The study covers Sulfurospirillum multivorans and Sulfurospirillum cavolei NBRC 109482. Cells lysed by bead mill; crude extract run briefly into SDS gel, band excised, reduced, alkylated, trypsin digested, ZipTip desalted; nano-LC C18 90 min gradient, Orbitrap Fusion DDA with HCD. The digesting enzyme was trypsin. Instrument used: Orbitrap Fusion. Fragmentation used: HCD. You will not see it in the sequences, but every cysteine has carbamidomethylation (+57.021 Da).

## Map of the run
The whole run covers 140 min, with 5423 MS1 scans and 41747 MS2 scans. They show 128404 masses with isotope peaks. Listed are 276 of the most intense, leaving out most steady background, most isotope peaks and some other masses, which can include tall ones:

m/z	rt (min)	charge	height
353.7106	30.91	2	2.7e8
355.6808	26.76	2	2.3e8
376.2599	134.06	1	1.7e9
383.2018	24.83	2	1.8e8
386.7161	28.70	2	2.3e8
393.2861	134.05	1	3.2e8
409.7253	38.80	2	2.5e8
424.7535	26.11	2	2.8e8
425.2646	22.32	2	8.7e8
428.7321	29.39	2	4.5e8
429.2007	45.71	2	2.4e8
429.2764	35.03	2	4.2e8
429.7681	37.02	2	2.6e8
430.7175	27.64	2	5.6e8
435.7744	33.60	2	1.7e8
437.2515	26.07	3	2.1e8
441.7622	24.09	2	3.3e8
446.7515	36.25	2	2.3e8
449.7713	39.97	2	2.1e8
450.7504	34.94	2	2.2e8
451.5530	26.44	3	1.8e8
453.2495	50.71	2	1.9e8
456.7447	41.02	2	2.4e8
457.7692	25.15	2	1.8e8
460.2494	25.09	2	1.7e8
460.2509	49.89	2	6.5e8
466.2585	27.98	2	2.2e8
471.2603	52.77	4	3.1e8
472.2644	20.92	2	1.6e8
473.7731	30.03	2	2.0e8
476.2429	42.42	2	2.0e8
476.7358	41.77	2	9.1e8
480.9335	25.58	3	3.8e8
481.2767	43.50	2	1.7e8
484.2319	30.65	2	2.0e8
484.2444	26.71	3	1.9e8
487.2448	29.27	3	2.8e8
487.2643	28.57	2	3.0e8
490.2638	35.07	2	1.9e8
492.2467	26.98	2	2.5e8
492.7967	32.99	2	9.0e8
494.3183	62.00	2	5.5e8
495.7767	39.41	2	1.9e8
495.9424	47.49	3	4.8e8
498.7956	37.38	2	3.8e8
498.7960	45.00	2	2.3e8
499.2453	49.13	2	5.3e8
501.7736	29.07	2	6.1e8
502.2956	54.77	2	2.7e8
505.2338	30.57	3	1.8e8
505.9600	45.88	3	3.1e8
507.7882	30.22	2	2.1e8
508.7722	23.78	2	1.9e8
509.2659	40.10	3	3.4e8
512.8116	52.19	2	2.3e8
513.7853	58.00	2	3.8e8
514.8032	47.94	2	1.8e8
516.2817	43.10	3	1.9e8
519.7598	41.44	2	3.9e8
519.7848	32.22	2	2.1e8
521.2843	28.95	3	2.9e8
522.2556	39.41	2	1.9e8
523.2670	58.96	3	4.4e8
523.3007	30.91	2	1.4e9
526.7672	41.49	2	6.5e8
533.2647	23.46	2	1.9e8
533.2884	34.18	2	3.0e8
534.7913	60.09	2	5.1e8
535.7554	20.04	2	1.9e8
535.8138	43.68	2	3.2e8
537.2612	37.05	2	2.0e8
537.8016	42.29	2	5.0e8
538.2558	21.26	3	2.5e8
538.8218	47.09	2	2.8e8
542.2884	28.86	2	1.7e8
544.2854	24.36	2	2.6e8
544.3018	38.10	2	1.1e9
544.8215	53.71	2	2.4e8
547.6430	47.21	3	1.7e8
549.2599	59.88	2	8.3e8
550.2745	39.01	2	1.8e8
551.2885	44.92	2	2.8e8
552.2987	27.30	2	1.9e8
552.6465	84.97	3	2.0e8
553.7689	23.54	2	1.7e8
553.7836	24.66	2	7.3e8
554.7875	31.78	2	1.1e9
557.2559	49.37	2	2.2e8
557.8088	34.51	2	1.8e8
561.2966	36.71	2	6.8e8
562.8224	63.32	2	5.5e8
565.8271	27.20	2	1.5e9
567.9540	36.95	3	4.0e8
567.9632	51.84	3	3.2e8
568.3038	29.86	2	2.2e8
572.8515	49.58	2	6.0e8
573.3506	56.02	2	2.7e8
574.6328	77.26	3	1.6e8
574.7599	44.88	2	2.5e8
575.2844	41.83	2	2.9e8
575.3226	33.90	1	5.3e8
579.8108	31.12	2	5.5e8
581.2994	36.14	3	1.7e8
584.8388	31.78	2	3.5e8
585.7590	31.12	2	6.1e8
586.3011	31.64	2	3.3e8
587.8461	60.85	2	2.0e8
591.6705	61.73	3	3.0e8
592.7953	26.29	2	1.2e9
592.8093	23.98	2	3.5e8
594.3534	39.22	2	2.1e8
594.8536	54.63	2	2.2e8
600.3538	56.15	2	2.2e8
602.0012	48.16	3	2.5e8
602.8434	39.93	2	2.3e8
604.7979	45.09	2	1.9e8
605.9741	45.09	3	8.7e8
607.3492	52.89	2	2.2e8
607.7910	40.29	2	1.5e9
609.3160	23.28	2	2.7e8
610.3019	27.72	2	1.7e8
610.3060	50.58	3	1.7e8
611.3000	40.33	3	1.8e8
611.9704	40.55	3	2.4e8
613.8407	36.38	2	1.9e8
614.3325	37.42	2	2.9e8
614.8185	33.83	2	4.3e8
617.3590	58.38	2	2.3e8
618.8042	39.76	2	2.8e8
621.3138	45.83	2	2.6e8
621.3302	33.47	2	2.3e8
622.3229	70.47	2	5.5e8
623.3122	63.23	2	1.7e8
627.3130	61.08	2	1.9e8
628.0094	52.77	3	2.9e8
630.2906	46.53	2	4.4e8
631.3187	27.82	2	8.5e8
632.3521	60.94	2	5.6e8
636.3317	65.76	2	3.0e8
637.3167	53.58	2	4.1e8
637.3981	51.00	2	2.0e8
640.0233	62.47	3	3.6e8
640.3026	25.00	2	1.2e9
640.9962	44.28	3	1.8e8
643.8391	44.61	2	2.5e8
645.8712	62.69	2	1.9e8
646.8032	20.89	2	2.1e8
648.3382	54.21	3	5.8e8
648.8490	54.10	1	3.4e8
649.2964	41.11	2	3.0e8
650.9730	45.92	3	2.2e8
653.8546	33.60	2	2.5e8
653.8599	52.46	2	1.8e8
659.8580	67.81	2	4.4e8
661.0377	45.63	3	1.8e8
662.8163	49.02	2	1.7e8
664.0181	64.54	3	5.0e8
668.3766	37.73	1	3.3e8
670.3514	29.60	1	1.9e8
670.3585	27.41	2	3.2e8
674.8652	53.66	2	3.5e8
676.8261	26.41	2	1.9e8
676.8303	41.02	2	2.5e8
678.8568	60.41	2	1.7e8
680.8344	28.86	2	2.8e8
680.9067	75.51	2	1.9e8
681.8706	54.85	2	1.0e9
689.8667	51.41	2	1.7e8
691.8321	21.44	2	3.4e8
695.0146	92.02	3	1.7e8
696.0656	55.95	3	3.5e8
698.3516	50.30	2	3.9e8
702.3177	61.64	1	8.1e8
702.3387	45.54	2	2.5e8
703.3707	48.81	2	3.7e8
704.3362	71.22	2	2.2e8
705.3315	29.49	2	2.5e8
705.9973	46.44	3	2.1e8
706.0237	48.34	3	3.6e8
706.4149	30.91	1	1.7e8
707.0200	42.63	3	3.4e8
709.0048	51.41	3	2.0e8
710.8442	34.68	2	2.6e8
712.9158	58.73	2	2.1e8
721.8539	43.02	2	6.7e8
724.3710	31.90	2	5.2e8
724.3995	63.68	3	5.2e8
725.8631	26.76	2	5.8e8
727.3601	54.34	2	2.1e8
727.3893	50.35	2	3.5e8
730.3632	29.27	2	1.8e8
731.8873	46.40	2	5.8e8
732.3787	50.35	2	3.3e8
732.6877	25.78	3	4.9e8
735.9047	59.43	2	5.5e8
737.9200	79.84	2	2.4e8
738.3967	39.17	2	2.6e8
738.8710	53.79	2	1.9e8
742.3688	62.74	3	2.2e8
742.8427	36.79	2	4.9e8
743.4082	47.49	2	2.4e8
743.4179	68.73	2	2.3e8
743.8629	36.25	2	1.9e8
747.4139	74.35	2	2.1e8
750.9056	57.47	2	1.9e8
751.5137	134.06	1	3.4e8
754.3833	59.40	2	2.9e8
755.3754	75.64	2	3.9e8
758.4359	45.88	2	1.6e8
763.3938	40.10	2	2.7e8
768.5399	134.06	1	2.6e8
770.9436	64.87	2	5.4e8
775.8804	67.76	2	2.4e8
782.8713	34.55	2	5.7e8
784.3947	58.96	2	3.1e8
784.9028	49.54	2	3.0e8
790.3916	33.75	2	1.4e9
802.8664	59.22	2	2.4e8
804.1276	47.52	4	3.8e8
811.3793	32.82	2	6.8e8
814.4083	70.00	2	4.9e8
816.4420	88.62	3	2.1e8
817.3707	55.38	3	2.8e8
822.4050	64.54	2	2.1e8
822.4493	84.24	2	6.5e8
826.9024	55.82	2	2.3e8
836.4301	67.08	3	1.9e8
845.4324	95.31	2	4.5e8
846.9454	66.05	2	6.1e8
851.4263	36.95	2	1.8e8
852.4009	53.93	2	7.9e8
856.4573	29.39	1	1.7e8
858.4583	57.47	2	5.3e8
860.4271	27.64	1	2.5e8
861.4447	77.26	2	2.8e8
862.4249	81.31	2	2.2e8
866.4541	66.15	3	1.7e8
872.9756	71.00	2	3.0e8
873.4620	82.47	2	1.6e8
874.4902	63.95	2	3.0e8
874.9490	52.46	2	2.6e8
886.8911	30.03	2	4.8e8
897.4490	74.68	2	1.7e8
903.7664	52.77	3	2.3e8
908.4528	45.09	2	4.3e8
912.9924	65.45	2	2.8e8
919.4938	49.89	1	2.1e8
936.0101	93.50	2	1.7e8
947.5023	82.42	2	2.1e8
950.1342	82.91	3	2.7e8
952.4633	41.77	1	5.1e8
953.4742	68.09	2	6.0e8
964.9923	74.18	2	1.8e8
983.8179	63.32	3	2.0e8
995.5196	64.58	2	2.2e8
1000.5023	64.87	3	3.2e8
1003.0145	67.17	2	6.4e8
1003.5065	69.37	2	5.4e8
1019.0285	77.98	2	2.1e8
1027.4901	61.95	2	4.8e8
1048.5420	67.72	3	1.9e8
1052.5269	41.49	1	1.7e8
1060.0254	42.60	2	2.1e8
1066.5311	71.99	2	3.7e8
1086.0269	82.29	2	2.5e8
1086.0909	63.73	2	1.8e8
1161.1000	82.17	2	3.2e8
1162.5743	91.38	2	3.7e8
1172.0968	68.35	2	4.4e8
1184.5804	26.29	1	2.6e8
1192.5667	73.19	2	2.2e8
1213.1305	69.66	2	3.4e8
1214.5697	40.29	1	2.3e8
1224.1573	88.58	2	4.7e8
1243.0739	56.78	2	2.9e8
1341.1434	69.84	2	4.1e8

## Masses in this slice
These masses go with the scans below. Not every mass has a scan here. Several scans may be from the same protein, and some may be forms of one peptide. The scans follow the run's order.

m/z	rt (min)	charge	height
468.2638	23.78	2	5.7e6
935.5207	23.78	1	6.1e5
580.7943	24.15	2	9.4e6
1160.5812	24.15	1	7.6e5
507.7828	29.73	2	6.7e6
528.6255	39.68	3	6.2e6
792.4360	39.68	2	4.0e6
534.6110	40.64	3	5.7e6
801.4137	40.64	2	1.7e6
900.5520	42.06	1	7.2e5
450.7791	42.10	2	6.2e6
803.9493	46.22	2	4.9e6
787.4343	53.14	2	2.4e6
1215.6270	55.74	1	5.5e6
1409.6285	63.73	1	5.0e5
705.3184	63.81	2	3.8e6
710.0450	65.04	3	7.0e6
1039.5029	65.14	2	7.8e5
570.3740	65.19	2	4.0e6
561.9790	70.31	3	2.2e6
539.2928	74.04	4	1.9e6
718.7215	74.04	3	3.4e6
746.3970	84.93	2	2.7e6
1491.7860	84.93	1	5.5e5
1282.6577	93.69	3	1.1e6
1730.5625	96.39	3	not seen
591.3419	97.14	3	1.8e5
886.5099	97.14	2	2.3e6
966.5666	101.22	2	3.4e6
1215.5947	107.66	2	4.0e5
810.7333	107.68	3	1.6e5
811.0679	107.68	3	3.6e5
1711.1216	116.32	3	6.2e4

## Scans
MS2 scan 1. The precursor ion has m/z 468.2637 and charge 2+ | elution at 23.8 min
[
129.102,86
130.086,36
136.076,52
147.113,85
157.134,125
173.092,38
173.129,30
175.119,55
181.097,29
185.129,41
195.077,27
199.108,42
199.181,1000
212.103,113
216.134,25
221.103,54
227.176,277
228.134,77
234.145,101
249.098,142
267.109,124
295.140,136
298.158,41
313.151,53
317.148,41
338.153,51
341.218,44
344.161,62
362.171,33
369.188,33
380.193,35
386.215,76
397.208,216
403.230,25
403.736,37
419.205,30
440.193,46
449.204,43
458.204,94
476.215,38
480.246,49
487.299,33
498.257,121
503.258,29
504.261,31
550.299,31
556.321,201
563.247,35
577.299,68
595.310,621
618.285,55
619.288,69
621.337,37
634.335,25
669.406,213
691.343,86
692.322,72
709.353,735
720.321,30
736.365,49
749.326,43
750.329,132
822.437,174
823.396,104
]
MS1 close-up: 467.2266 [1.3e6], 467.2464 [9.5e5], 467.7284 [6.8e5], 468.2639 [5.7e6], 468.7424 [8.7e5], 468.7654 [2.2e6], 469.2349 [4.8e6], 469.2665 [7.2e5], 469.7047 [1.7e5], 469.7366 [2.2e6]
Best match: IINPTYSK
Match confidence: confident
Protein: RCK C-terminal domain-containing protein (SMUL_1690, A0AA86ALR8)
Fragment annotation: y1-H2O = 129.102, y1-NH3 = 130.086, imm Y = 136.076, y1 = 147.113, int(PT-H2O) = 181.097, int(PT) = 199.108, a2 = 199.181, int(NP) = 212.103, y2-H2O = 216.134, b2 = 227.176, int(IN) = 228.134, y2 = 234.145, int(NPT-H2O) = 295.140, y5(2+) = 298.158, int(NPT) = 313.151, b3 = 341.218, int(PTY-H2O) = 344.161, int(PTY) = 362.171, y3 = 397.208, int(PTYS) = 449.204, int(NPTY) = 476.215, y4-H2O = 480.246, y4 = 498.257, y5-H2O = 577.299, y5 = 595.310, y6-H2O = 691.343, y6-NH3 = 692.322, y6 = 709.353, y7 = 822.437

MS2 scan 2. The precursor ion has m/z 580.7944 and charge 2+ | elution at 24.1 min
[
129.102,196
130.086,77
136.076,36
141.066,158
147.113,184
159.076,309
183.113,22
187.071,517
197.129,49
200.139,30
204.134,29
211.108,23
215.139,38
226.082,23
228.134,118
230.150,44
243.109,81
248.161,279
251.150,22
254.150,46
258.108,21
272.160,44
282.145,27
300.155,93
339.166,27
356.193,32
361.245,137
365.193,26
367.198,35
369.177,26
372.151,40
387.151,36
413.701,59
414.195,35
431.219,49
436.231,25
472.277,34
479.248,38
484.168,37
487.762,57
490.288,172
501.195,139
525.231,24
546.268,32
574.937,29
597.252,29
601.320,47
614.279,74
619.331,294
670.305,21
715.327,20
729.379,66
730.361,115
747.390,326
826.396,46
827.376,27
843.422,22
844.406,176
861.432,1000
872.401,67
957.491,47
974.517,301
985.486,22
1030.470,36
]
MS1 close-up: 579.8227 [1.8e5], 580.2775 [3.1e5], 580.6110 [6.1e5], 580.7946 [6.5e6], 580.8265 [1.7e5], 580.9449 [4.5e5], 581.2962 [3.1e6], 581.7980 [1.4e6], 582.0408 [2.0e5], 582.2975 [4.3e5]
Best match: GEINQEEITK
Match confidence: confident
Protein: Ferritin-like protein (SMUL_2752, A0AA86AQR4)
Fragment annotation: y1-H2O = 129.102, y1-NH3 = 130.086, y1 = 147.113, a2 = 159.076, b2 = 187.071, int(IT-H2O) = 197.129, int(IN-CO) = 200.139, int(IT) = 215.139, int(IN) = 228.134, y2-H2O = 230.150, int(NQ) = 243.109, y2 = 248.161, int(QE) = 258.108, a3 = 272.160, b3-H2O = 282.145, b3 = 300.155, int(INQ) = 356.193, y3 = 361.245, y6-H2O(2+) = 365.193, int(NQE) = 372.151, int(QEE) = 387.151, b4 = 414.195, y7(2+) = 431.219, y4-H2O = 472.277, y8-NH3(2+) = 479.248, y8(2+) = 487.762, y4 = 490.288, int(NQEE) = 501.195, b5-NH3 = 525.231, y5-H2O = 601.320, y5 = 619.331, y6-H2O = 729.379, y6-NH3 = 730.361, y6 = 747.390, y7-H2O = 843.422, y7-NH3 = 844.406, y7 = 861.432, y8-NH3 = 957.491, y8 = 974.517

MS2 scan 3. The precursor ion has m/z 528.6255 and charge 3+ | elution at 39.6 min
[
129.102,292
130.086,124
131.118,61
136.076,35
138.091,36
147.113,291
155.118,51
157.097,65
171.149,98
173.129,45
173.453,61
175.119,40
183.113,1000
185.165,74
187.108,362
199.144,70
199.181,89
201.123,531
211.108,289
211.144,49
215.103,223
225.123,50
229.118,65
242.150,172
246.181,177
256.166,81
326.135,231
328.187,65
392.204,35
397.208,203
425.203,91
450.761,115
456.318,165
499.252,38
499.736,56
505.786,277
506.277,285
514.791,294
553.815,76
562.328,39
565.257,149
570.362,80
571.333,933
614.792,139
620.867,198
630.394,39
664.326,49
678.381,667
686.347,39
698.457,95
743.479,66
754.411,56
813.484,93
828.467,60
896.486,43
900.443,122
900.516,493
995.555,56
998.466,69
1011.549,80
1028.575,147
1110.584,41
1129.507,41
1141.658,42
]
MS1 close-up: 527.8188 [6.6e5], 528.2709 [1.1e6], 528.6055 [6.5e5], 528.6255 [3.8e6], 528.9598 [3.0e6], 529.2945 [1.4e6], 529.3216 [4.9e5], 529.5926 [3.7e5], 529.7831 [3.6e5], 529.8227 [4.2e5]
Best match: EVDVIQSDKNPLVK
Match confidence: confident
Protein: RCK C-terminal domain-containing protein (SMUL_1690, A0AA86ALR8)
Fragment annotation: y1-H2O = 129.102, y1-NH3 = 130.086, y1 = 147.113, int(VD-CO) = 187.108, a2 = 201.123, b2-H2O = 211.108, int(PL) = 211.144, int(VD) = 215.103, b2 = 229.118, int(IQ) = 242.150, y2 = 246.181, b3-H2O = 326.135, int(DVI) = 328.187, b4-H2O = 425.203, y8(2+) = 450.761, y4 = 456.318, y9-H2O(2+) = 505.786, y9-NH3(2+) = 506.277, y9(2+) = 514.791, y10-H2O(2+) = 562.328, y5 = 570.362, y10(2+) = 571.333, y11(2+) = 620.867, y12(2+) = 678.381, y6 = 698.457, y7 = 813.484, y8 = 900.516, y9-NH3 = 1011.549, y9 = 1028.575, y10 = 1141.658

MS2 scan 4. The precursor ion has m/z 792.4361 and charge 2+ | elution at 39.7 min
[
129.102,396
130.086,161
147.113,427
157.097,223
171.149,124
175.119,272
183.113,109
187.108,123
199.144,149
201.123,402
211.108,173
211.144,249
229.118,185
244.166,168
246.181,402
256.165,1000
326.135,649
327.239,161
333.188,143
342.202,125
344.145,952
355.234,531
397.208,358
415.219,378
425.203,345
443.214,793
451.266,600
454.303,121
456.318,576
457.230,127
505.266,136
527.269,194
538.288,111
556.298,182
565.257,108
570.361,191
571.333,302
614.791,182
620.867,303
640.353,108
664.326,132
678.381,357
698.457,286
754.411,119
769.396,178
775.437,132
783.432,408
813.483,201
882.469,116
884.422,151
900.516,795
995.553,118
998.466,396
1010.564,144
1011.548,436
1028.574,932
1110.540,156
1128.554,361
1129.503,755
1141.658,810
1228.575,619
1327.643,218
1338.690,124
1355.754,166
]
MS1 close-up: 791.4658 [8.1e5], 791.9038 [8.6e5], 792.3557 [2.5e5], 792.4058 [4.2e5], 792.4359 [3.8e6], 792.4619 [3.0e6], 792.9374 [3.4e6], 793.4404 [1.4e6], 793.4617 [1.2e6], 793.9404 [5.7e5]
The same neutral mass as scan 3, at another charge and at about the same time. Shared peaks include that scan's y6, y7, y8, y9, y10, y10(2+), y11(2+) and y12(2+).
Best match: EVDVIQSDKNPLVK
Match confidence: confident
Protein: RCK C-terminal domain-containing protein (SMUL_1690, A0AA86ALR8)
Fragment annotation: y1-H2O = 129.102, y1-NH3 = 130.086, y1 = 147.113, a2 = 201.123, b2-H2O = 211.108, int(PL) = 211.144, b2 = 229.118, y2 = 246.181, b3-H2O = 326.135, b3 = 344.145, a4 = 415.219, b4-H2O = 425.203, b4 = 443.214, y4 = 456.318, b5-H2O = 538.288, b5 = 556.298, y5 = 570.361, y10(2+) = 571.333, y11(2+) = 620.867, y12(2+) = 678.381, y6 = 698.457, prec-H2O(2+) = 783.432, y7 = 813.483, y8 = 900.516, y9-H2O = 1010.564, y9-NH3 = 1011.548, y9 = 1028.574, b10-H2O = 1110.540, b10 = 1128.554, y10 = 1141.658, b12 = 1338.690, y12 = 1355.754

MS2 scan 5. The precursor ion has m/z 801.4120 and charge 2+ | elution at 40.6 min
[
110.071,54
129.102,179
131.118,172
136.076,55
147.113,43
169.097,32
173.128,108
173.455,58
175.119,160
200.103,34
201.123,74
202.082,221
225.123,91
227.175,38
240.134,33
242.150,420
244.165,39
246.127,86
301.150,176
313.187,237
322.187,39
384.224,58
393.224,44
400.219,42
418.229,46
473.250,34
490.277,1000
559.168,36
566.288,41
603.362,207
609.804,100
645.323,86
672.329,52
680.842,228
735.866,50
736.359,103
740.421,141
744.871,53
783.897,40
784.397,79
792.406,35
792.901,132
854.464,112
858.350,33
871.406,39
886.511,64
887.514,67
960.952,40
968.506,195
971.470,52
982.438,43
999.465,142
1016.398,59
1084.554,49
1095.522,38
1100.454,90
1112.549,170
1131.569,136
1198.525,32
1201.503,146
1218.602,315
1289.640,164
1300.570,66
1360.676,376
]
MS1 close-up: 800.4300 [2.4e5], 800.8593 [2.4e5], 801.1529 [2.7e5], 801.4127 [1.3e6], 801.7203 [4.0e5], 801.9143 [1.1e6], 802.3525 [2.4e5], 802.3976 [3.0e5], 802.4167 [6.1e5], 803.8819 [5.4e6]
Best match: LQAASYNNHLPAFR
Match confidence: confident
Protein: Ferritin-like protein (SMUL_2752, A0AA86AQR4)
Fragment annotation: imm H = 110.071, imm Y = 136.076, int(PA) = 169.097, y1 = 175.119, int(QA) = 200.103, b2-NH3 = 225.123, b2 = 242.150, b3 = 313.187, y2 = 322.187, b4 = 384.224, y3 = 393.224, y4-NH3 = 473.250, y4 = 490.277, y9(2+) = 566.288, y5 = 603.362, y10(2+) = 609.804, y11(2+) = 645.323, y12-NH3(2+) = 672.329, y12(2+) = 680.842, y13-H2O(2+) = 735.866, y13-NH3(2+) = 736.359, y6 = 740.421, y13(2+) = 744.871, prec-H2O(2+) = 792.406, prec-NH3(2+) = 792.901, y7 = 854.464, y8 = 968.506, a9 = 971.470, b9-NH3 = 982.438, b9 = 999.465, a10 = 1084.554, b10-NH3 = 1095.522, b10 = 1112.549, y9 = 1131.569, y10 = 1218.602, y11 = 1289.640, y12 = 1360.676

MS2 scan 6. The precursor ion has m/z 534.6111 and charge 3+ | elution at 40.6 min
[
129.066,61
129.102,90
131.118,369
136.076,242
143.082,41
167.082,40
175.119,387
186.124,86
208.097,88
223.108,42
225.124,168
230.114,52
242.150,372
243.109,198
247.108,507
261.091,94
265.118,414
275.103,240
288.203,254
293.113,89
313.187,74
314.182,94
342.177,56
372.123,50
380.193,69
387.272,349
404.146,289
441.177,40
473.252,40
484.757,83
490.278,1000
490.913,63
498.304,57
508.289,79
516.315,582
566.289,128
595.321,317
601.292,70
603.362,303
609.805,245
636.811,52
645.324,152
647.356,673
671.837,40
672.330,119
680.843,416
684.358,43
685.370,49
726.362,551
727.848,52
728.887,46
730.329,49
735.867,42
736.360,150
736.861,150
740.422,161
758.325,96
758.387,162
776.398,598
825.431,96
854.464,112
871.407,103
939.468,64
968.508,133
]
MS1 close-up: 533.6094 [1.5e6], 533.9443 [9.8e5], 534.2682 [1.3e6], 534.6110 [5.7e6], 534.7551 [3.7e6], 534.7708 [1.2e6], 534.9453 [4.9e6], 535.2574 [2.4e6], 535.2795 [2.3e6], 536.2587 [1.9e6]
Same neutral mass as scan 5, in a different charge state and at about the same time. The peaks in common include scan 5's y5, y6, y7, y8, y9(2+), y10(2+), y11(2+) and y12(2+).
Best match: LQAASYNNHLPAFR
Match confidence: confident
Protein: Ferritin-like protein (SMUL_2752, A0AA86AQR4)
Fragment annotation: imm Y = 136.076, y1 = 175.119, b2-NH3 = 225.124, int(AAS) = 230.114, b2 = 242.150, b3 = 313.187, y4-NH3 = 473.252, y8(2+) = 484.757, y4 = 490.278, y9(2+) = 566.289, y10-NH3(2+) = 601.292, y5 = 603.362, y10(2+) = 609.805, y11-NH3(2+) = 636.811, y11(2+) = 645.324, y12-H2O(2+) = 671.837, y12-NH3(2+) = 672.330, y12(2+) = 680.843, y13-H2O(2+) = 735.867, y13-NH3(2+) = 736.360, y13-NH3(2+) iso1 = 736.861, y6 = 740.422, y7 = 854.464, y8 = 968.508

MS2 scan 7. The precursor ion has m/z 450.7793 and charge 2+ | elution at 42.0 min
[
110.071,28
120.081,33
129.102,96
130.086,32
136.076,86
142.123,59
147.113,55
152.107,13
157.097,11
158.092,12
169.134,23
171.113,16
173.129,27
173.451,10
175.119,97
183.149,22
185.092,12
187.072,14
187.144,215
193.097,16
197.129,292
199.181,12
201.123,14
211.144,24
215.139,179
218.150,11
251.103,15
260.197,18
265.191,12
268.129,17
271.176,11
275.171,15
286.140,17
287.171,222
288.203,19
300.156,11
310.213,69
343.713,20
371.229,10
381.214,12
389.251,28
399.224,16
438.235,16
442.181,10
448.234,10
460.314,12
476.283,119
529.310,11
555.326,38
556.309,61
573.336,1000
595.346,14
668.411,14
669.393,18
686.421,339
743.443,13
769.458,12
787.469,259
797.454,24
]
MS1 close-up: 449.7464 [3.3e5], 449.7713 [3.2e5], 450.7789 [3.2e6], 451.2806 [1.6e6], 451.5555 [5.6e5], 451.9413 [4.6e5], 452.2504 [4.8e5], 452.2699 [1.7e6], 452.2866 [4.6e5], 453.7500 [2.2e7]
Best match: ITLPSTLR
Match confidence: confident
Protein: Ferritin-like protein (SMUL_2752, A0AA86AQR4)
Fragment annotation: int(PS-CO) = 157.097, y1-NH3 = 158.092, y1 = 175.119, int(LP-CO) = 183.149, int(PS) = 185.092, a2 = 187.144, b2-H2O = 197.129, int(LP) = 211.144, b2 = 215.139, int(PST-H2O) = 268.129, y2-NH3 = 271.176, int(PST) = 286.140, y5(2+) = 287.171, y2 = 288.203, b3-H2O = 310.213, y6(2+) = 343.713, y3 = 389.251, int(TLPS) = 399.224, y4 = 476.283, y5-H2O = 555.326, y5-NH3 = 556.309, y5 = 573.336, b6-H2O = 595.346, y6-H2O = 668.411, y6-NH3 = 669.393, y6 = 686.421, y7-H2O = 769.458, y7 = 787.469

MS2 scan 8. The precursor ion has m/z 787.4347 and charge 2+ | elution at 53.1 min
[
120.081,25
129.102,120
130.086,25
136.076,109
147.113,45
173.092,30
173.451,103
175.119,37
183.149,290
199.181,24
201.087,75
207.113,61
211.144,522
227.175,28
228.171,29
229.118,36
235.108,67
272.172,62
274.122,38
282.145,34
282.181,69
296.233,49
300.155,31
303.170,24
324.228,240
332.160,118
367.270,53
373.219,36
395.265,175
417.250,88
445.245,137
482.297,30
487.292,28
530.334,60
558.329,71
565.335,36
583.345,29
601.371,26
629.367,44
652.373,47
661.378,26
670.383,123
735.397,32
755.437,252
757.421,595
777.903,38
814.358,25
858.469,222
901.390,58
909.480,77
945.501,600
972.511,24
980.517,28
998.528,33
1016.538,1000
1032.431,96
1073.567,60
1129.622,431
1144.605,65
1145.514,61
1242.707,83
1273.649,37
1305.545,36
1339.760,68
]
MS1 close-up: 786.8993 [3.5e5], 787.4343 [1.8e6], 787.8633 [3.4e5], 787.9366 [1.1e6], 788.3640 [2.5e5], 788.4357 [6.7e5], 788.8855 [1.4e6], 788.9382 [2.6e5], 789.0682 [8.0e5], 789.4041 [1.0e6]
Best match: YAPLIASTPSSLTPR
Match confidence: confident
Protein: Uncharacterized protein (SMUL_0331, A0AA86DX54)
Fragment annotation: imm Y = 136.076, y1 = 175.119, int(PL-CO) = 183.149, int(LI-CO) = 199.181, a2 = 207.113, int(PL) = 211.144, int(LI) = 227.175, b2 = 235.108, y2 = 272.172, int(APL) = 282.181, int(PLI) = 324.228, b3 = 332.160, y3 = 373.219, int(APLI) = 395.265, a4 = 417.250, b4 = 445.245, int(PLIAS) = 482.297, a5 = 530.334, b5 = 558.329, int(PLIAST) = 583.345, a6 = 601.371, b6 = 629.367, y13-H2O(2+) = 661.378, y13(2+) = 670.383, y7 = 757.421, y8 = 858.469, y9 = 945.501, y10-H2O = 998.528, y10 = 1016.538, y11 = 1129.622, y12 = 1242.707, y13 = 1339.760
Likely interfering peptide: GVLCLMSDSTNSYK, 2+, precursor 787.86. Ions: y1 = 147.113, y7 = 814.358, y8 = 901.390, y9 = 1032.431, y10 = 1145.514, y11 = 1305.545

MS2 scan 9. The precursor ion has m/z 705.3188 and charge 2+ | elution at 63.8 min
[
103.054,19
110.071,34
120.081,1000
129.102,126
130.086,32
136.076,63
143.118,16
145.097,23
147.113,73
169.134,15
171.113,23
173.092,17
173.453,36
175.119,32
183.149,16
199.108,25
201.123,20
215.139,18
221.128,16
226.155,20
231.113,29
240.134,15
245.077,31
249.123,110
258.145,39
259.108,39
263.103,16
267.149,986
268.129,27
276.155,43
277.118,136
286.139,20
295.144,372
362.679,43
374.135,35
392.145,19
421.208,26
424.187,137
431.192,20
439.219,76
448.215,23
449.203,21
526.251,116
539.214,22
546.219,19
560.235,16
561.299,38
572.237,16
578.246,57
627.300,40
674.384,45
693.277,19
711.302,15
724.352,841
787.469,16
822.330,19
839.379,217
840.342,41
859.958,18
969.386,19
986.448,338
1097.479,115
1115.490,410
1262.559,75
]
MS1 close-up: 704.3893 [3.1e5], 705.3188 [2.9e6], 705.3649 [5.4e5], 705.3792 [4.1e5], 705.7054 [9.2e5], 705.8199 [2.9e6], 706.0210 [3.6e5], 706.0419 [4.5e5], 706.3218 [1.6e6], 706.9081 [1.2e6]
Best match: FFEFDPTSYEK
Match confidence: confident
Protein: RCK C-terminal domain-containing protein (SMUL_1690, A0AA86ALR8)
Fragment annotation: imm F = 120.081, y1-H2O = 129.102, y1-NH3 = 130.086, imm Y = 136.076, y1 = 147.113, int(PT-CO) = 171.113, int(PT) = 199.108, int(FE-CO) = 249.123, y2-H2O = 258.145, int(FE-H2O) = 259.108, int(FD) = 263.103, a2 = 267.149, int(PTS-H2O) = 268.129, y2 = 276.155, int(FE) = 277.118, int(PTS) = 286.139, b2 = 295.144, y6(2+) = 362.679, int(EFD-H2O) = 374.135, int(EFD) = 392.145, y3-H2O = 421.208, b3 = 424.187, y3 = 439.219, int(PTSY) = 449.203, y4 = 526.251, int(FEFD) = 539.214, int(PTSYE) = 578.246, y5 = 627.300, y6 = 724.352, y7 = 839.379, y8 = 986.448, y9-H2O = 1097.479, y9 = 1115.490, y10 = 1262.559

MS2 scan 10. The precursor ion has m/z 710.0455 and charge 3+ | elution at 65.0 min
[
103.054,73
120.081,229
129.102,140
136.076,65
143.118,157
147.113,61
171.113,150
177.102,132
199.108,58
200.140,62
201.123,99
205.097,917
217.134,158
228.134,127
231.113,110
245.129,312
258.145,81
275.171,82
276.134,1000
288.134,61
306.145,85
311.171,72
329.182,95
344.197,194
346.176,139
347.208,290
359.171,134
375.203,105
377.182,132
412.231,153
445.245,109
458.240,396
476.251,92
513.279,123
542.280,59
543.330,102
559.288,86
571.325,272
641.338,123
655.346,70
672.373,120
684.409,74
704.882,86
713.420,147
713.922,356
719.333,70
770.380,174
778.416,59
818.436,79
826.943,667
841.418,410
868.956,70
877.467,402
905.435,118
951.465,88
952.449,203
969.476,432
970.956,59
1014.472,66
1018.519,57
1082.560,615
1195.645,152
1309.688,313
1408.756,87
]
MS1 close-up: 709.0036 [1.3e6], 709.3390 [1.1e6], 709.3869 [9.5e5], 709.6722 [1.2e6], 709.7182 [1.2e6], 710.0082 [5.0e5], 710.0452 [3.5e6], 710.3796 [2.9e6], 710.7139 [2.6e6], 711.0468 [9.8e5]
Best match: FGAVTPFVNIIQAEQTHQK
Match confidence: confident
Protein: Ferritin-like protein (SMUL_2752, A0AA86AQR4)
Fragment annotation: imm F = 120.081, y1-H2O = 129.102, int(AV-CO) = 143.118, y1 = 147.113, int(AV) = 171.113, a2 = 177.102, int(TP) = 199.108, int(NI-CO) = 200.140, int(VT) = 201.123, b2 = 205.097, int(PF-CO) = 217.134, int(NI) = 228.134, int(PF) = 245.129, y2-NH3 = 258.145, y2 = 275.171, b3 = 276.134, int(GAVT) = 329.182, int(PFV) = 344.197, int(TPF) = 346.176, a4 = 347.208, b4 = 375.203, y6-NH3(2+) = 377.182, y3 = 412.231, int(VTPF) = 445.245, b5-H2O = 458.240, b5 = 476.251, y4 = 513.279, int(PFVNI) = 571.325, y5 = 641.338, y11(2+) = 655.346, int(PFVNII) = 684.409, y12(2+) = 704.882, y6 = 770.380, y13(2+) = 778.416, y14-NH3(2+) = 818.436, y14(2+) = 826.943, y7 = 841.418, y15-NH3(2+) = 868.956, y15(2+) = 877.467, y8-H2O = 951.465, y8-NH3 = 952.449, y8 = 969.476, y9 = 1082.560, y10 = 1195.645, y11 = 1309.688, y12 = 1408.756

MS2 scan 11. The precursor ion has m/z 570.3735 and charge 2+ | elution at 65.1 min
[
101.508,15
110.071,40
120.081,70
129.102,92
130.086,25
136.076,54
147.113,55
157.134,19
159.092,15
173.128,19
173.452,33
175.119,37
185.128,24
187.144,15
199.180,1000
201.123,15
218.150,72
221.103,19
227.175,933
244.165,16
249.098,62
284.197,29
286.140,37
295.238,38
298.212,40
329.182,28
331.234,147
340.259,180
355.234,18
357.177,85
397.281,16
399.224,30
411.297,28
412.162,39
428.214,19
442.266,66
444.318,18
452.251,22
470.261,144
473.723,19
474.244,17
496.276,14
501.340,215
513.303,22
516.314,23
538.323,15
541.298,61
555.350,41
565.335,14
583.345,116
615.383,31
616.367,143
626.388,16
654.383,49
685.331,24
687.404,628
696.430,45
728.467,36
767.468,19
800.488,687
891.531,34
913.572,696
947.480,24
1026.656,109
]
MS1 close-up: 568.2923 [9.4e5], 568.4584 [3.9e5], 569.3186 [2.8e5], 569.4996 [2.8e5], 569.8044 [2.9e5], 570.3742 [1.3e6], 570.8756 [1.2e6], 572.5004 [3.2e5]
Best match: ILIIADGILAK
Match confidence: confident
Protein: RCK C-terminal domain-containing protein (SMUL_1690, A0AA86ALR8)
Fragment annotation: y1-H2O = 129.102, y1-NH3 = 130.086, y1 = 147.113, int(IA-CO) = 157.134, int(IA) = 185.128, a2 = 199.180, y2-NH3 = 201.123, y2 = 218.150, b2 = 227.175, int(GIL) = 284.197, int(DGI) = 286.140, int(IIA) = 298.212, y3 = 331.234, b3 = 340.259, int(GILA) = 355.234, int(IADG) = 357.177, int(DGIL) = 399.224, int(LIIA) = 411.297, y4 = 444.318, y5 = 501.340, y6 = 616.367, y7 = 687.404, b7 = 696.430, y8 = 800.488, y9 = 913.572, y10 = 1026.656

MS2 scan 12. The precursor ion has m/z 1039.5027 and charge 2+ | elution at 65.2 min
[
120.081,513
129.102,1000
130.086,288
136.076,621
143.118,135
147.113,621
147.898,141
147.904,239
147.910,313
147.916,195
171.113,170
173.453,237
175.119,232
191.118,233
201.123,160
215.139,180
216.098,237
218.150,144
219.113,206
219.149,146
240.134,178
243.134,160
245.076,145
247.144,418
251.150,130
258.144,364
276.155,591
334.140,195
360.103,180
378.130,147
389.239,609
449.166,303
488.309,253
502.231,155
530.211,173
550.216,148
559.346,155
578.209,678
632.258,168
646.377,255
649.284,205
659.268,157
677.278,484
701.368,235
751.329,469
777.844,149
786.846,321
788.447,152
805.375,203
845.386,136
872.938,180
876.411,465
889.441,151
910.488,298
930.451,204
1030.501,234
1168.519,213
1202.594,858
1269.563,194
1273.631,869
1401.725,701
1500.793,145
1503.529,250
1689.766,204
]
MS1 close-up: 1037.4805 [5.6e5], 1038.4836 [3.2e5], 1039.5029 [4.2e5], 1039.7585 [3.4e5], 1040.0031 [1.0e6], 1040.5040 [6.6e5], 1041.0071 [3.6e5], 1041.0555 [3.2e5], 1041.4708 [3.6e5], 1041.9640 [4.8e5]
Best match: AFDDEVKAYETYSAVIEK
Match confidence: confident
Protein: Ferritin-like protein (SMUL_2752, A0AA86AQR4)
Fragment annotation: imm F = 120.081, y1-H2O = 129.102, y1-NH3 = 130.086, imm Y = 136.076, int(AV-CO) = 143.118, y1 = 147.113, int(AV) = 171.113, a2 = 191.118, int(IE-CO) = 215.139, b2 = 219.113, int(IE) = 243.134, int(DE) = 245.076, y2-H2O = 258.144, y2 = 276.155, b3 = 334.140, int(DDE) = 360.103, int(FDD) = 378.130, y3 = 389.239, b4 = 449.166, y4 = 488.309, a5 = 550.216, y5 = 559.346, b5 = 578.209, y6 = 646.377, a6 = 649.284, b6-H2O = 659.268, b6 = 677.278, y12(2+) = 701.368, b13-H2O(2+) = 751.329, b14-H2O(2+) = 786.846, b7 = 805.375, b15(2+) = 845.386, y15(2+) = 872.938, b8 = 876.411, y8 = 910.488, y16(2+) = 930.451, prec-H2O(2+) = 1030.501, b10 = 1168.519, y10 = 1202.594, b11 = 1269.563, y11 = 1273.631, y12 = 1401.725, y13 = 1500.793, b15 = 1689.766

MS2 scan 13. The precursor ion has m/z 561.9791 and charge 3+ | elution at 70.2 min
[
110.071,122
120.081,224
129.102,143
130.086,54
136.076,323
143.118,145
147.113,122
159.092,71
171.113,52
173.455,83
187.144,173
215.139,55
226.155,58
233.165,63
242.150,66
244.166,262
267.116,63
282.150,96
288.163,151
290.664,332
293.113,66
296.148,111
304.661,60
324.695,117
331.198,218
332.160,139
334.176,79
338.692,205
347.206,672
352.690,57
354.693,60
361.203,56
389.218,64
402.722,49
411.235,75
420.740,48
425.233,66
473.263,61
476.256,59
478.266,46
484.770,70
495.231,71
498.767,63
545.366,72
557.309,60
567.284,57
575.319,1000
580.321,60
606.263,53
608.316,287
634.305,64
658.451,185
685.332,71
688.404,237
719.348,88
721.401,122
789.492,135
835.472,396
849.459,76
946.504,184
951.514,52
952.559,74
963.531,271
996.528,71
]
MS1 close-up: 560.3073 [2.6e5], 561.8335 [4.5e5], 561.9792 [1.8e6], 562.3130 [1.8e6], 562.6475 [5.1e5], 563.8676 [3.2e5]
Best match: HKDNILQFLPFSPK
Match confidence: confident
Protein: RCK C-terminal domain-containing protein (SMUL_1690, A0AA86ALR8)
Fragment annotation: imm H = 110.071, imm F = 120.081, y1-H2O = 129.102, y1-NH3 = 130.086, y1 = 147.113, y2-H2O = 226.155, int(LQ) = 242.150, y2 = 244.166, y5(2+) = 288.163, b5-NH3(2+) = 296.148, b5(2+) = 304.661, y3 = 331.198, int(PFS) = 332.160, b6-NH3(2+) = 352.690, b6(2+) = 361.203, int(LQF) = 389.218, b7(2+) = 425.233, y8-H2O(2+) = 473.263, y4 = 478.266, b4 = 495.231, b8(2+) = 498.767, y5-H2O = 557.309, y5 = 575.319, a5 = 580.321, b5 = 608.316, y6 = 688.404, b6 = 721.401, y7 = 835.472, b7 = 849.459, y8-NH3 = 946.504, y8 = 963.531, b8 = 996.528
Likely interfering peptide: GLYMLATIIK, 2+, precursor 561.83. Ions: b2 = 171.113, b3 = 334.176, y5 = 545.366, y6 = 658.451, y7 = 789.492, y8 = 952.559

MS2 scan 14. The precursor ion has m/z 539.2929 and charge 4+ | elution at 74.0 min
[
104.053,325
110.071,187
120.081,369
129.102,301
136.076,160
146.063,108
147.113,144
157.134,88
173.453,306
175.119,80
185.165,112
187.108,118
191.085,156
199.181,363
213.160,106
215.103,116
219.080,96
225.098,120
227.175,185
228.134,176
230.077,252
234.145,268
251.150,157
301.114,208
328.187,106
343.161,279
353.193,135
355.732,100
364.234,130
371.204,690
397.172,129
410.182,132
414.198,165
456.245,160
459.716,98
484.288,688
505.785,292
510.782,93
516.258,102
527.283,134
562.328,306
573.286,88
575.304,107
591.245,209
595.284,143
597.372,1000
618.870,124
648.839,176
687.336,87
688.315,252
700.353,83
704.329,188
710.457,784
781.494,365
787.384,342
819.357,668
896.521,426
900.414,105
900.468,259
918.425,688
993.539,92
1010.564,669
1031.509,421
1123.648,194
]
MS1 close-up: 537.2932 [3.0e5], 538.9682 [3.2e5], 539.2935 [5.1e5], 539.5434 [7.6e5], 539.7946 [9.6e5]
Best match: MSDKEIDVLLNDALLLHSK
Match confidence: confident
Protein: RCK C-terminal domain-containing protein (SMUL_1690, A0AA86ALR8)
Fragment annotation: imm M = 104.053, imm H = 110.071, y1-H2O = 129.102, y1 = 147.113, int(VL-CO) = 185.165, int(DV-CO) = 187.108, a2 = 191.085, int(LL-CO) = 199.181, int(VL) = 213.160, int(DV) = 215.103, b2 = 219.080, int(HS) = 225.098, int(LL) = 227.175, int(LN) = 228.134, int(ND) = 230.077, y2 = 234.145, int(LH) = 251.150, int(NDA) = 301.114, int(IDV) = 328.187, int(LND) = 343.161, y3-H2O = 353.193, y6(2+) = 355.732, int(LLH) = 364.234, y3 = 371.204, b7(2+) = 410.182, int(LNDA) = 414.198, int(LLND) = 456.245, b8(2+) = 459.716, y4 = 484.288, y9(2+) = 505.785, b9(2+) = 516.258, y10(2+) = 562.328, b5 = 591.245, y5 = 597.372, y11(2+) = 618.870, b12(2+) = 687.336, b6 = 704.329, y6 = 710.457, y7 = 781.494, b7 = 819.357, y8 = 896.521, b8-H2O = 900.414, b8 = 918.425, y9-NH3 = 993.539, y9 = 1010.564, b9 = 1031.509, y10 = 1123.648

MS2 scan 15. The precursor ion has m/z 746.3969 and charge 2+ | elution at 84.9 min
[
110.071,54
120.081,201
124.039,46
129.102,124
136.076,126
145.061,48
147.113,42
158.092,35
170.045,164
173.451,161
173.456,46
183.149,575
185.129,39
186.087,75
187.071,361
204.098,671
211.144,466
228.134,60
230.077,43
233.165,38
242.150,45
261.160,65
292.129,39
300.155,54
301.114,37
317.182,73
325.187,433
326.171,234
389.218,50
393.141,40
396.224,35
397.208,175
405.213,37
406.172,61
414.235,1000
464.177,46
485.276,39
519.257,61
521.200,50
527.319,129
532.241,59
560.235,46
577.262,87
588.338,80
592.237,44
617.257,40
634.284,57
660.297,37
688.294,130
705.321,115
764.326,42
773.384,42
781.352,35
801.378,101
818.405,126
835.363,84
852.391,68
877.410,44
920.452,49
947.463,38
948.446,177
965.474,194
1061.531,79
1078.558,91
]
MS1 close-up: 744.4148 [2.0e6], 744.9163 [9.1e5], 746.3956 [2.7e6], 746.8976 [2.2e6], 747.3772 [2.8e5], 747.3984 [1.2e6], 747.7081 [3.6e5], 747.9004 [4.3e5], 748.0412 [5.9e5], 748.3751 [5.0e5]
Best match: LADNYQLFIPINA
Match confidence: confident
Protein: RCK C-terminal domain-containing protein (SMUL_1690, A0AA86ALR8)
Fragment annotation: imm F = 120.081, imm Y = 136.076, int(IP-CO) = 183.149, b2 = 185.129, y2-H2O = 186.087, y2-NH3 = 187.071, y2 = 204.098, int(IP) = 211.144, int(IN) = 228.134, int(DN) = 230.077, int(LF-CO) = 233.165, int(QL) = 242.150, int(LF) = 261.160, int(YQ) = 292.129, b3 = 300.155, int(ADN) = 301.114, y3 = 317.182, int(PIN) = 325.187, int(QLF) = 389.218, int(DNY) = 393.141, y4-H2O = 396.224, y4-NH3 = 397.208, int(YQL) = 405.213, int(NYQ) = 406.172, y4 = 414.235, int(ADNY) = 464.177, int(NYQL) = 519.257, int(DNYQ) = 521.200, y5 = 527.319, b5-NH3 = 560.235, b5 = 577.262, b6-NH3 = 688.294, b6 = 705.321, b7-NH3 = 801.378, b7 = 818.405, b8-H2O = 947.463, b8-NH3 = 948.446, b8 = 965.474, b9-NH3 = 1061.531, b9 = 1078.558

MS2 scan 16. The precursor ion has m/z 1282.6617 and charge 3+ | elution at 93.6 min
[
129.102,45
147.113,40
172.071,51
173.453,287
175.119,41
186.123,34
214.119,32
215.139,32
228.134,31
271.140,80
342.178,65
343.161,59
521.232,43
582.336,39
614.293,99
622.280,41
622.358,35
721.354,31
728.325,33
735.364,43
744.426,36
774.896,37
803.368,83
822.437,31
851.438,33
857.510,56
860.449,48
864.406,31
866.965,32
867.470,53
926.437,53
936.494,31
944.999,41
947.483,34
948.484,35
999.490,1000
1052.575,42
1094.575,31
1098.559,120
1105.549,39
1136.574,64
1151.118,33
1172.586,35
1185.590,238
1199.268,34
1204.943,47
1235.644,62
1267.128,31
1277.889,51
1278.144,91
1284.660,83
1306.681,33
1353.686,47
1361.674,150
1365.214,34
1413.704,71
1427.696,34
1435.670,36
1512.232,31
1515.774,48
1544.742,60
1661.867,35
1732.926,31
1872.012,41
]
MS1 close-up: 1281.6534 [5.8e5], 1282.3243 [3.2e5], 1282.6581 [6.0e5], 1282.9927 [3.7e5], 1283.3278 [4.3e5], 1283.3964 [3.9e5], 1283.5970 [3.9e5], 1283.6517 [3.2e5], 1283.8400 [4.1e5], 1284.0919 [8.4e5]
Best match: FTDHLPNTPIVAQNIGLGIGEIMEVSVPVGSSYAYR as its M+1 isotope
Match confidence: probable
Protein: RCK C-terminal domain-containing protein (SMUL_1690, A0AA86ALR8)
Fragment annotation: y1 = 175.119, int(NI) = 228.134, b5 = 614.293, int(PNTPIV) = 622.358, b14(2+) = 774.896, y7 = 803.368, b15-H2O(2+) = 822.437, b16-NH3(2+) = 851.438, b8 = 926.437, b18-NH3(2+) = 936.494, b18(2+) = 944.999, y9 = 999.490, b21(2+) = 1094.575, y10 = 1098.559, b10 = 1136.574, b22(2+) = 1151.118, y11 = 1185.590, b11 = 1235.644, y12 = 1284.660, b12 = 1306.681, b26-H2O(2+) = 1365.214, y13 = 1413.704, y14 = 1544.742, b15 = 1661.867

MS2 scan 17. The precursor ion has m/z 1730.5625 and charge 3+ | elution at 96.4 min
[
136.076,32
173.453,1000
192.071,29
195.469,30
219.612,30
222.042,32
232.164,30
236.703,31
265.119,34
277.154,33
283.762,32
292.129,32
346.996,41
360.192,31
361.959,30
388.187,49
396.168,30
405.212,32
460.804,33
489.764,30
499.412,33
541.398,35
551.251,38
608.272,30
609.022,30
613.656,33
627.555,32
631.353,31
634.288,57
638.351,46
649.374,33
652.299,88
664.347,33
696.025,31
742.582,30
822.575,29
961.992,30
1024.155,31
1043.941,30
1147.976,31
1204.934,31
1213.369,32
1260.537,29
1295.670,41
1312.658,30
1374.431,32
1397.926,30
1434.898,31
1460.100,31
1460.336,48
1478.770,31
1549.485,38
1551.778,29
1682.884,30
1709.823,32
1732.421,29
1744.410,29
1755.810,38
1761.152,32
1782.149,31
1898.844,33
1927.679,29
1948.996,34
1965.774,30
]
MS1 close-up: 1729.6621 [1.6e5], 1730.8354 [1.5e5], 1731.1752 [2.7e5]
Best match: unidentified

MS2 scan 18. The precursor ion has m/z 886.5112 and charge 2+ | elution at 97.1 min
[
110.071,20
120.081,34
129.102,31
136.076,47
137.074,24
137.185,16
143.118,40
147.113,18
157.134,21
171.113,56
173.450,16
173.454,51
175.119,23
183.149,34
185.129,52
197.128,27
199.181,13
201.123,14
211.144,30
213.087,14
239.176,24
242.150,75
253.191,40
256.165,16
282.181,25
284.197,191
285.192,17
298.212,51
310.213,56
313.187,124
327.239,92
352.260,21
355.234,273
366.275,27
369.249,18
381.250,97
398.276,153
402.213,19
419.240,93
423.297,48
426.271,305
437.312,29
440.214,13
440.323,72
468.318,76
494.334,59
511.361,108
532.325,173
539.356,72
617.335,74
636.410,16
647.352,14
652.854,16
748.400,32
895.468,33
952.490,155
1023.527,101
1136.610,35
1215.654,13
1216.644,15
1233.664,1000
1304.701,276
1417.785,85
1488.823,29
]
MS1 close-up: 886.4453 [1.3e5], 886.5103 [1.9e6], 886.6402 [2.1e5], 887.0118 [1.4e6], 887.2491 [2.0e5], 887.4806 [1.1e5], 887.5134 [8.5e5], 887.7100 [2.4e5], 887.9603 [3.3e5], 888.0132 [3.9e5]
Best match: GILALAPLAGFTDLPFR
Match confidence: confident
Protein: tRNA-dihydrouridine synthase (SMUL_0708, A0AA86ALT7)
Fragment annotation: imm F = 120.081, a2 = 143.118, int(LA-CO) = 157.134, b2 = 171.113, y1 = 175.119, int(PL-CO) = 183.149, int(LA) = 185.129, int(PL) = 211.144, int(LAG) = 242.150, int(ALA) = 256.165, int(LAP) = 282.181, b3 = 284.197, int(ILA) = 298.212, a4 = 327.239, b4 = 355.234, int(LALA) = 369.249, y3-NH3 = 402.213, y3 = 419.240, a5 = 440.323, b5 = 468.318, a6 = 511.361, y4 = 532.325, b6 = 539.356, y11(2+) = 617.335, b7 = 636.410, y5 = 647.352, y12(2+) = 652.854, y6 = 748.400, y7 = 895.468, y8 = 952.490, y9 = 1023.527, y10 = 1136.610, y11-H2O = 1215.654, y11-NH3 = 1216.644, y11 = 1233.664, y12 = 1304.701, y13 = 1417.785, y14 = 1488.823

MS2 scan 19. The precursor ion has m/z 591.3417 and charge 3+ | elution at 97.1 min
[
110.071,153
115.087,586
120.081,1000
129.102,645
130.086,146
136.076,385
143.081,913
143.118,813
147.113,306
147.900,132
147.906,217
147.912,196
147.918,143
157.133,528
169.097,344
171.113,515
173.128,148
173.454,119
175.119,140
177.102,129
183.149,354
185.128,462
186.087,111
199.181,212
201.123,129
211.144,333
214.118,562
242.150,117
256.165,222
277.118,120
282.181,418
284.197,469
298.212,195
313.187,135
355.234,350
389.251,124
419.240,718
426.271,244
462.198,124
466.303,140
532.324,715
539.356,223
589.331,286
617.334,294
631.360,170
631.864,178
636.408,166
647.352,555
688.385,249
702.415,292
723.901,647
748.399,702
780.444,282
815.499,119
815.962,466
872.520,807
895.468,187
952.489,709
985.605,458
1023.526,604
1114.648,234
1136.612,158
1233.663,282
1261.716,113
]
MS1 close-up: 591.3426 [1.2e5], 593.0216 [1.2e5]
Same neutral mass as scan 18, at another charge and at about the same time. Recurring here: scan 18's y5, y6, y7, y8, y9, y10, y11 and y11(2+).
Best match: GILALAPLAGFTDLPFR
Match confidence: confident
Protein: tRNA-dihydrouridine synthase (SMUL_0708, A0AA86ALT7)
Fragment annotation: imm F = 120.081, a2 = 143.118, b2 = 171.113, y1 = 175.119, int(LAG) = 242.150, int(ALA) = 256.165, int(LAP) = 282.181, b3 = 284.197, int(ILA) = 298.212, b4 = 355.234, y3 = 419.240, y4 = 532.324, b6 = 539.356, y11(2+) = 617.334, b7 = 636.408, y5 = 647.352, y6 = 748.399, y7 = 895.468, y8 = 952.489, y9 = 1023.526, y10 = 1136.612, y11 = 1233.663

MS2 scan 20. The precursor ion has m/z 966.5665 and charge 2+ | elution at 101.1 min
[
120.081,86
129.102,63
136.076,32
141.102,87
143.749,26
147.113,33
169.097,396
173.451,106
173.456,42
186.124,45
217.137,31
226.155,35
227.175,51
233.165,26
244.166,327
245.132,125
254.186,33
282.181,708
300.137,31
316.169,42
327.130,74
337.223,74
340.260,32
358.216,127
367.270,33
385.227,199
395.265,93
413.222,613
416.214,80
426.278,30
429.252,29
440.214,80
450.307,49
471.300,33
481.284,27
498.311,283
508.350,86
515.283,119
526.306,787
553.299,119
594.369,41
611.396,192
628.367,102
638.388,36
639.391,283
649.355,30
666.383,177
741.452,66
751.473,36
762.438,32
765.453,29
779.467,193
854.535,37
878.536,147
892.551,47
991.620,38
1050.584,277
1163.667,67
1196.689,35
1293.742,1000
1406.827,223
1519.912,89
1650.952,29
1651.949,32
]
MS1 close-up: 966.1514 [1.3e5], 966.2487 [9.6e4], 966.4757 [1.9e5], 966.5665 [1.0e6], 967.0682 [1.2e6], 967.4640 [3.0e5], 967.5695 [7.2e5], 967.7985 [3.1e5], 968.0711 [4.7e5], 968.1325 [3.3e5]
Best match: PALMLLPNDLLLLVGDPK
Match confidence: confident
Protein: RCK C-terminal domain-containing protein (SMUL_1690, A0AA86ALR8)
Fragment annotation: y1-H2O = 129.102, a2 = 141.102, y1 = 147.113, b2 = 169.097, int(LM-CO) = 217.137, y2-H2O = 226.155, int(LL) = 227.175, y2 = 244.166, int(LM) = 245.132, a3 = 254.186, b3 = 282.181, int(ALM) = 316.169, int(PND) = 327.130, int(LLL) = 340.260, int(LML) = 358.216, a4 = 385.227, b4 = 413.222, y4 = 416.214, int(ALML) = 429.252, int(LPND) = 440.214, int(LMLL) = 471.300, a5 = 498.311, y5 = 515.283, b5 = 526.306, int(PNDLL) = 553.299, a6 = 611.396, y6 = 628.367, b6 = 639.391, int(PNDLLL) = 666.383, y7 = 741.452, y8 = 854.535, y11 = 1196.689, y12 = 1293.742, y13 = 1406.827, y14 = 1519.912, y15 = 1650.952, y15 iso1 = 1651.949

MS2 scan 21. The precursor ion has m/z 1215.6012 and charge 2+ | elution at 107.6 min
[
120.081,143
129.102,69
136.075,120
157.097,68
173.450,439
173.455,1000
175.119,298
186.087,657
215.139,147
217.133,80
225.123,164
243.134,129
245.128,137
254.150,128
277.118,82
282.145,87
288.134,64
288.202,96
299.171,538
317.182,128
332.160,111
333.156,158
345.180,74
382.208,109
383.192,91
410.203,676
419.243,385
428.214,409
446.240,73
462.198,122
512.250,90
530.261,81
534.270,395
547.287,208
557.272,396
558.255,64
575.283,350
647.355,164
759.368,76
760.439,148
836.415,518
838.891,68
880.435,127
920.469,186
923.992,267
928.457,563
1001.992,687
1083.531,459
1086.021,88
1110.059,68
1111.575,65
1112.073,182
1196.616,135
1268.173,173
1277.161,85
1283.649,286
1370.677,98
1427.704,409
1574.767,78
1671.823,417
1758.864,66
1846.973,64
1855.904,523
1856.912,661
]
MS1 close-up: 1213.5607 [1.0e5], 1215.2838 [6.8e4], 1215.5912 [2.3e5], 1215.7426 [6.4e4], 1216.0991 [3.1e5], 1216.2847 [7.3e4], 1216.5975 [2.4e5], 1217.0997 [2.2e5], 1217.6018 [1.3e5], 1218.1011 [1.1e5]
Best match: ELGQFPSPFGSSIYCLIDMLR
Match confidence: confident
Protein: RCK C-terminal domain-containing protein (SMUL_1690, A0AA86ALR8)
Fragment annotation: imm F = 120.081, imm Y = 136.075, y1 = 175.119, int(GQ) = 186.087, a2 = 215.139, int(FP-CO) = 217.133, b2-H2O = 225.123, b2 = 243.134, int(FP) = 245.128, b3-H2O = 282.145, y2 = 288.202, int(LGQ) = 299.171, int(FPS) = 332.160, int(GQF) = 333.156, b4-H2O = 410.203, y3 = 419.243, b4 = 428.214, int(LGQF) = 446.240, y4 = 534.270, a5 = 547.287, b5-H2O = 557.272, b5-NH3 = 558.255, b5 = 575.283, y5 = 647.355, b7 = 759.368, y6 = 760.439, y14(2+) = 836.415, y7 = 920.469, y16(2+) = 928.457, y17(2+) = 1001.992, y8 = 1083.531, y19-NH3(2+) = 1086.021, y9 = 1196.616, y10 = 1283.649, y11 = 1370.677, y12 = 1427.704, y13 = 1574.767, y14 = 1671.823, y15 = 1758.864, y16 = 1855.904, y16 iso1 = 1856.912

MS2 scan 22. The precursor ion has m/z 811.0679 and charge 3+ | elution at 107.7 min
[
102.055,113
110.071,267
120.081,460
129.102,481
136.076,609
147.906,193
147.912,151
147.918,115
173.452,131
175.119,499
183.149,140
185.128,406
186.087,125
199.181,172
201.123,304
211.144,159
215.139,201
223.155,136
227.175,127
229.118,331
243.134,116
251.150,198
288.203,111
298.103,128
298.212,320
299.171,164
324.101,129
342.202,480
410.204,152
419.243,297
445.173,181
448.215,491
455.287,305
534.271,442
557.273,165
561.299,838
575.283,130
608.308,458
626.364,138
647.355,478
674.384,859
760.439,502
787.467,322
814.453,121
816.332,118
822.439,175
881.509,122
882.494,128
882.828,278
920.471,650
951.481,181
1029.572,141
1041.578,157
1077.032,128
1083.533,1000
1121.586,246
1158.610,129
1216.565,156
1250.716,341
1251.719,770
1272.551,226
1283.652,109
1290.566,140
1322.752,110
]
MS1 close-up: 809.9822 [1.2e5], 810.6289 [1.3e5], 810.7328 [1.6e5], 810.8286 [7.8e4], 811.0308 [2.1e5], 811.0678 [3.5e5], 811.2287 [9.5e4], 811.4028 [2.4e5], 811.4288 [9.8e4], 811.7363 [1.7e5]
Best match: ELGQFPSPFGSSIYCLIDMLR as its M+1 isotope
Match confidence: confident
Protein: RCK C-terminal domain-containing protein (SMUL_1690, A0AA86ALR8)
Fragment annotation: a1 = 102.055, imm F = 120.081, imm Y = 136.076, y1 = 175.119, a2 = 215.139, b2 = 243.134, y2 = 288.203, int(LGQ) = 299.171, int(LID) = 342.202, b4-H2O = 410.204, y3 = 419.243, y4 = 534.271, b5-H2O = 557.273, b5 = 575.283, y5 = 647.355, y6 = 760.439, y7 = 920.471, y8 = 1083.533, b12-H2O = 1216.565, y10 = 1283.652

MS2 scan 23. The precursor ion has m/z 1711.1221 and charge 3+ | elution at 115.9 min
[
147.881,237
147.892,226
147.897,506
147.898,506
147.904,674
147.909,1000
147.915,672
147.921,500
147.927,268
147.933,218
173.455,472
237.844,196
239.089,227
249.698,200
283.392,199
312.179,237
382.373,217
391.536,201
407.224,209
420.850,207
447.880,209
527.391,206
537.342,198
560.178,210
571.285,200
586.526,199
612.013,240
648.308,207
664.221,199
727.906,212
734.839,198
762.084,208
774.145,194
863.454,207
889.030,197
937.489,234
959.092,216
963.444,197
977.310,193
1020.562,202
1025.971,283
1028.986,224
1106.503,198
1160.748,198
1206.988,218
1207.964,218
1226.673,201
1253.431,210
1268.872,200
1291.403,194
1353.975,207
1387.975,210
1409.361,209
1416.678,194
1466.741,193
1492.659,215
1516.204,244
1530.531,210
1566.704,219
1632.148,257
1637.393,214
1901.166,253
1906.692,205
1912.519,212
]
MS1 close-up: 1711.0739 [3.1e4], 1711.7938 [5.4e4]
Best match: unknown

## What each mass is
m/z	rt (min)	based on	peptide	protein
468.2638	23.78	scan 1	IINPTYSK	RCK C-terminal domain-containing protein (A0AA86ALR8)
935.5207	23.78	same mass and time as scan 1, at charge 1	IINPTYSK	RCK C-terminal domain-containing protein (A0AA86ALR8)
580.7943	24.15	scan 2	GEINQEEITK	Ferritin-like protein (A0AA86AQR4)
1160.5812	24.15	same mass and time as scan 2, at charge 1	GEINQEEITK	Ferritin-like protein (A0AA86AQR4)
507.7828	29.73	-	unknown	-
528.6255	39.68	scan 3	EVDVIQSDKNPLVK	RCK C-terminal domain-containing protein (A0AA86ALR8)
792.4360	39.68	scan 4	EVDVIQSDKNPLVK	RCK C-terminal domain-containing protein (A0AA86ALR8)
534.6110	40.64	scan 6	LQAASYNNHLPAFR	Ferritin-like protein (A0AA86AQR4)
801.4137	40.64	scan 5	LQAASYNNHLPAFR	Ferritin-like protein (A0AA86AQR4)
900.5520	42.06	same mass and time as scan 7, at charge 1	ITLPSTLR	Ferritin-like protein (A0AA86AQR4)
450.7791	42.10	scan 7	ITLPSTLR	Ferritin-like protein (A0AA86AQR4)
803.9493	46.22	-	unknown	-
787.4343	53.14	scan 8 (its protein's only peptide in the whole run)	YAPLIASTPSSLTPR	Uncharacterized protein (A0AA86DX54) (rests on one peptide)
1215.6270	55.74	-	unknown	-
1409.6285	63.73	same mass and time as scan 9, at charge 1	FFEFDPTSYEK	RCK C-terminal domain-containing protein (A0AA86ALR8)
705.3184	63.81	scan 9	FFEFDPTSYEK	RCK C-terminal domain-containing protein (A0AA86ALR8)
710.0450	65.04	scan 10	FGAVTPFVNIIQAEQTHQK	Ferritin-like protein (A0AA86AQR4)
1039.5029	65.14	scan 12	AFDDEVKAYETYSAVIEK	Ferritin-like protein (A0AA86AQR4)
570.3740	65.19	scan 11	ILIIADGILAK	RCK C-terminal domain-containing protein (A0AA86ALR8)
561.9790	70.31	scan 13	HKDNILQFLPFSPK	RCK C-terminal domain-containing protein (A0AA86ALR8)
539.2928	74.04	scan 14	MSDKEIDVLLNDALLLHSK	RCK C-terminal domain-containing protein (A0AA86ALR8)
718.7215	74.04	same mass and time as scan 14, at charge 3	MSDKEIDVLLNDALLLHSK	RCK C-terminal domain-containing protein (A0AA86ALR8)
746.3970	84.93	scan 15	LADNYQLFIPINA	RCK C-terminal domain-containing protein (A0AA86ALR8)
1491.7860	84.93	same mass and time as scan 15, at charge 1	LADNYQLFIPINA	RCK C-terminal domain-containing protein (A0AA86ALR8)
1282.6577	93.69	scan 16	FTDHLPNTPIVAQNIGLGIGEIMEVSVPVGSSYAYR as its M+1 isotope	RCK C-terminal domain-containing protein (A0AA86ALR8)
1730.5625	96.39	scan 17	unknown	-
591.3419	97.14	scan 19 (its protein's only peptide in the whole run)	GILALAPLAGFTDLPFR	tRNA-dihydrouridine synthase (A0AA86ALT7) (rests on one peptide)
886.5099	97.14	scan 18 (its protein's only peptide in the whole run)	GILALAPLAGFTDLPFR	tRNA-dihydrouridine synthase (A0AA86ALT7) (rests on one peptide)
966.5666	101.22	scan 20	PALMLLPNDLLLLVGDPK	RCK C-terminal domain-containing protein (A0AA86ALR8)
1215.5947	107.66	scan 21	ELGQFPSPFGSSIYCLIDMLR	RCK C-terminal domain-containing protein (A0AA86ALR8)
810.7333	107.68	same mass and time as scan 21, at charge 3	ELGQFPSPFGSSIYCLIDMLR	RCK C-terminal domain-containing protein (A0AA86ALR8)
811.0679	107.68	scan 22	ELGQFPSPFGSSIYCLIDMLR as its M+1 isotope	RCK C-terminal domain-containing protein (A0AA86ALR8)
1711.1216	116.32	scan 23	unknown	-

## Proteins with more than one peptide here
- Scans 1, 3, 4, 9, 11, 13, 14, 15, 16, 20, 21 and 22: 10 peptides of RCK C-terminal domain-containing protein (SMUL_1690, A0AA86ALR8). These scans cover residues 4-14, 50-60, 126-161, 187-204, 216-255, 265-272, 405-418, 421-434 and 455-467 of its 467 residues.
- Scans 2, 5, 6, 7, 10 and 12: 5 peptides of Ferritin-like protein (SMUL_2752, A0AA86AQR4). These scans cover residues 20-56, 77-84, 121-134 and 173-182 of its 223 residues.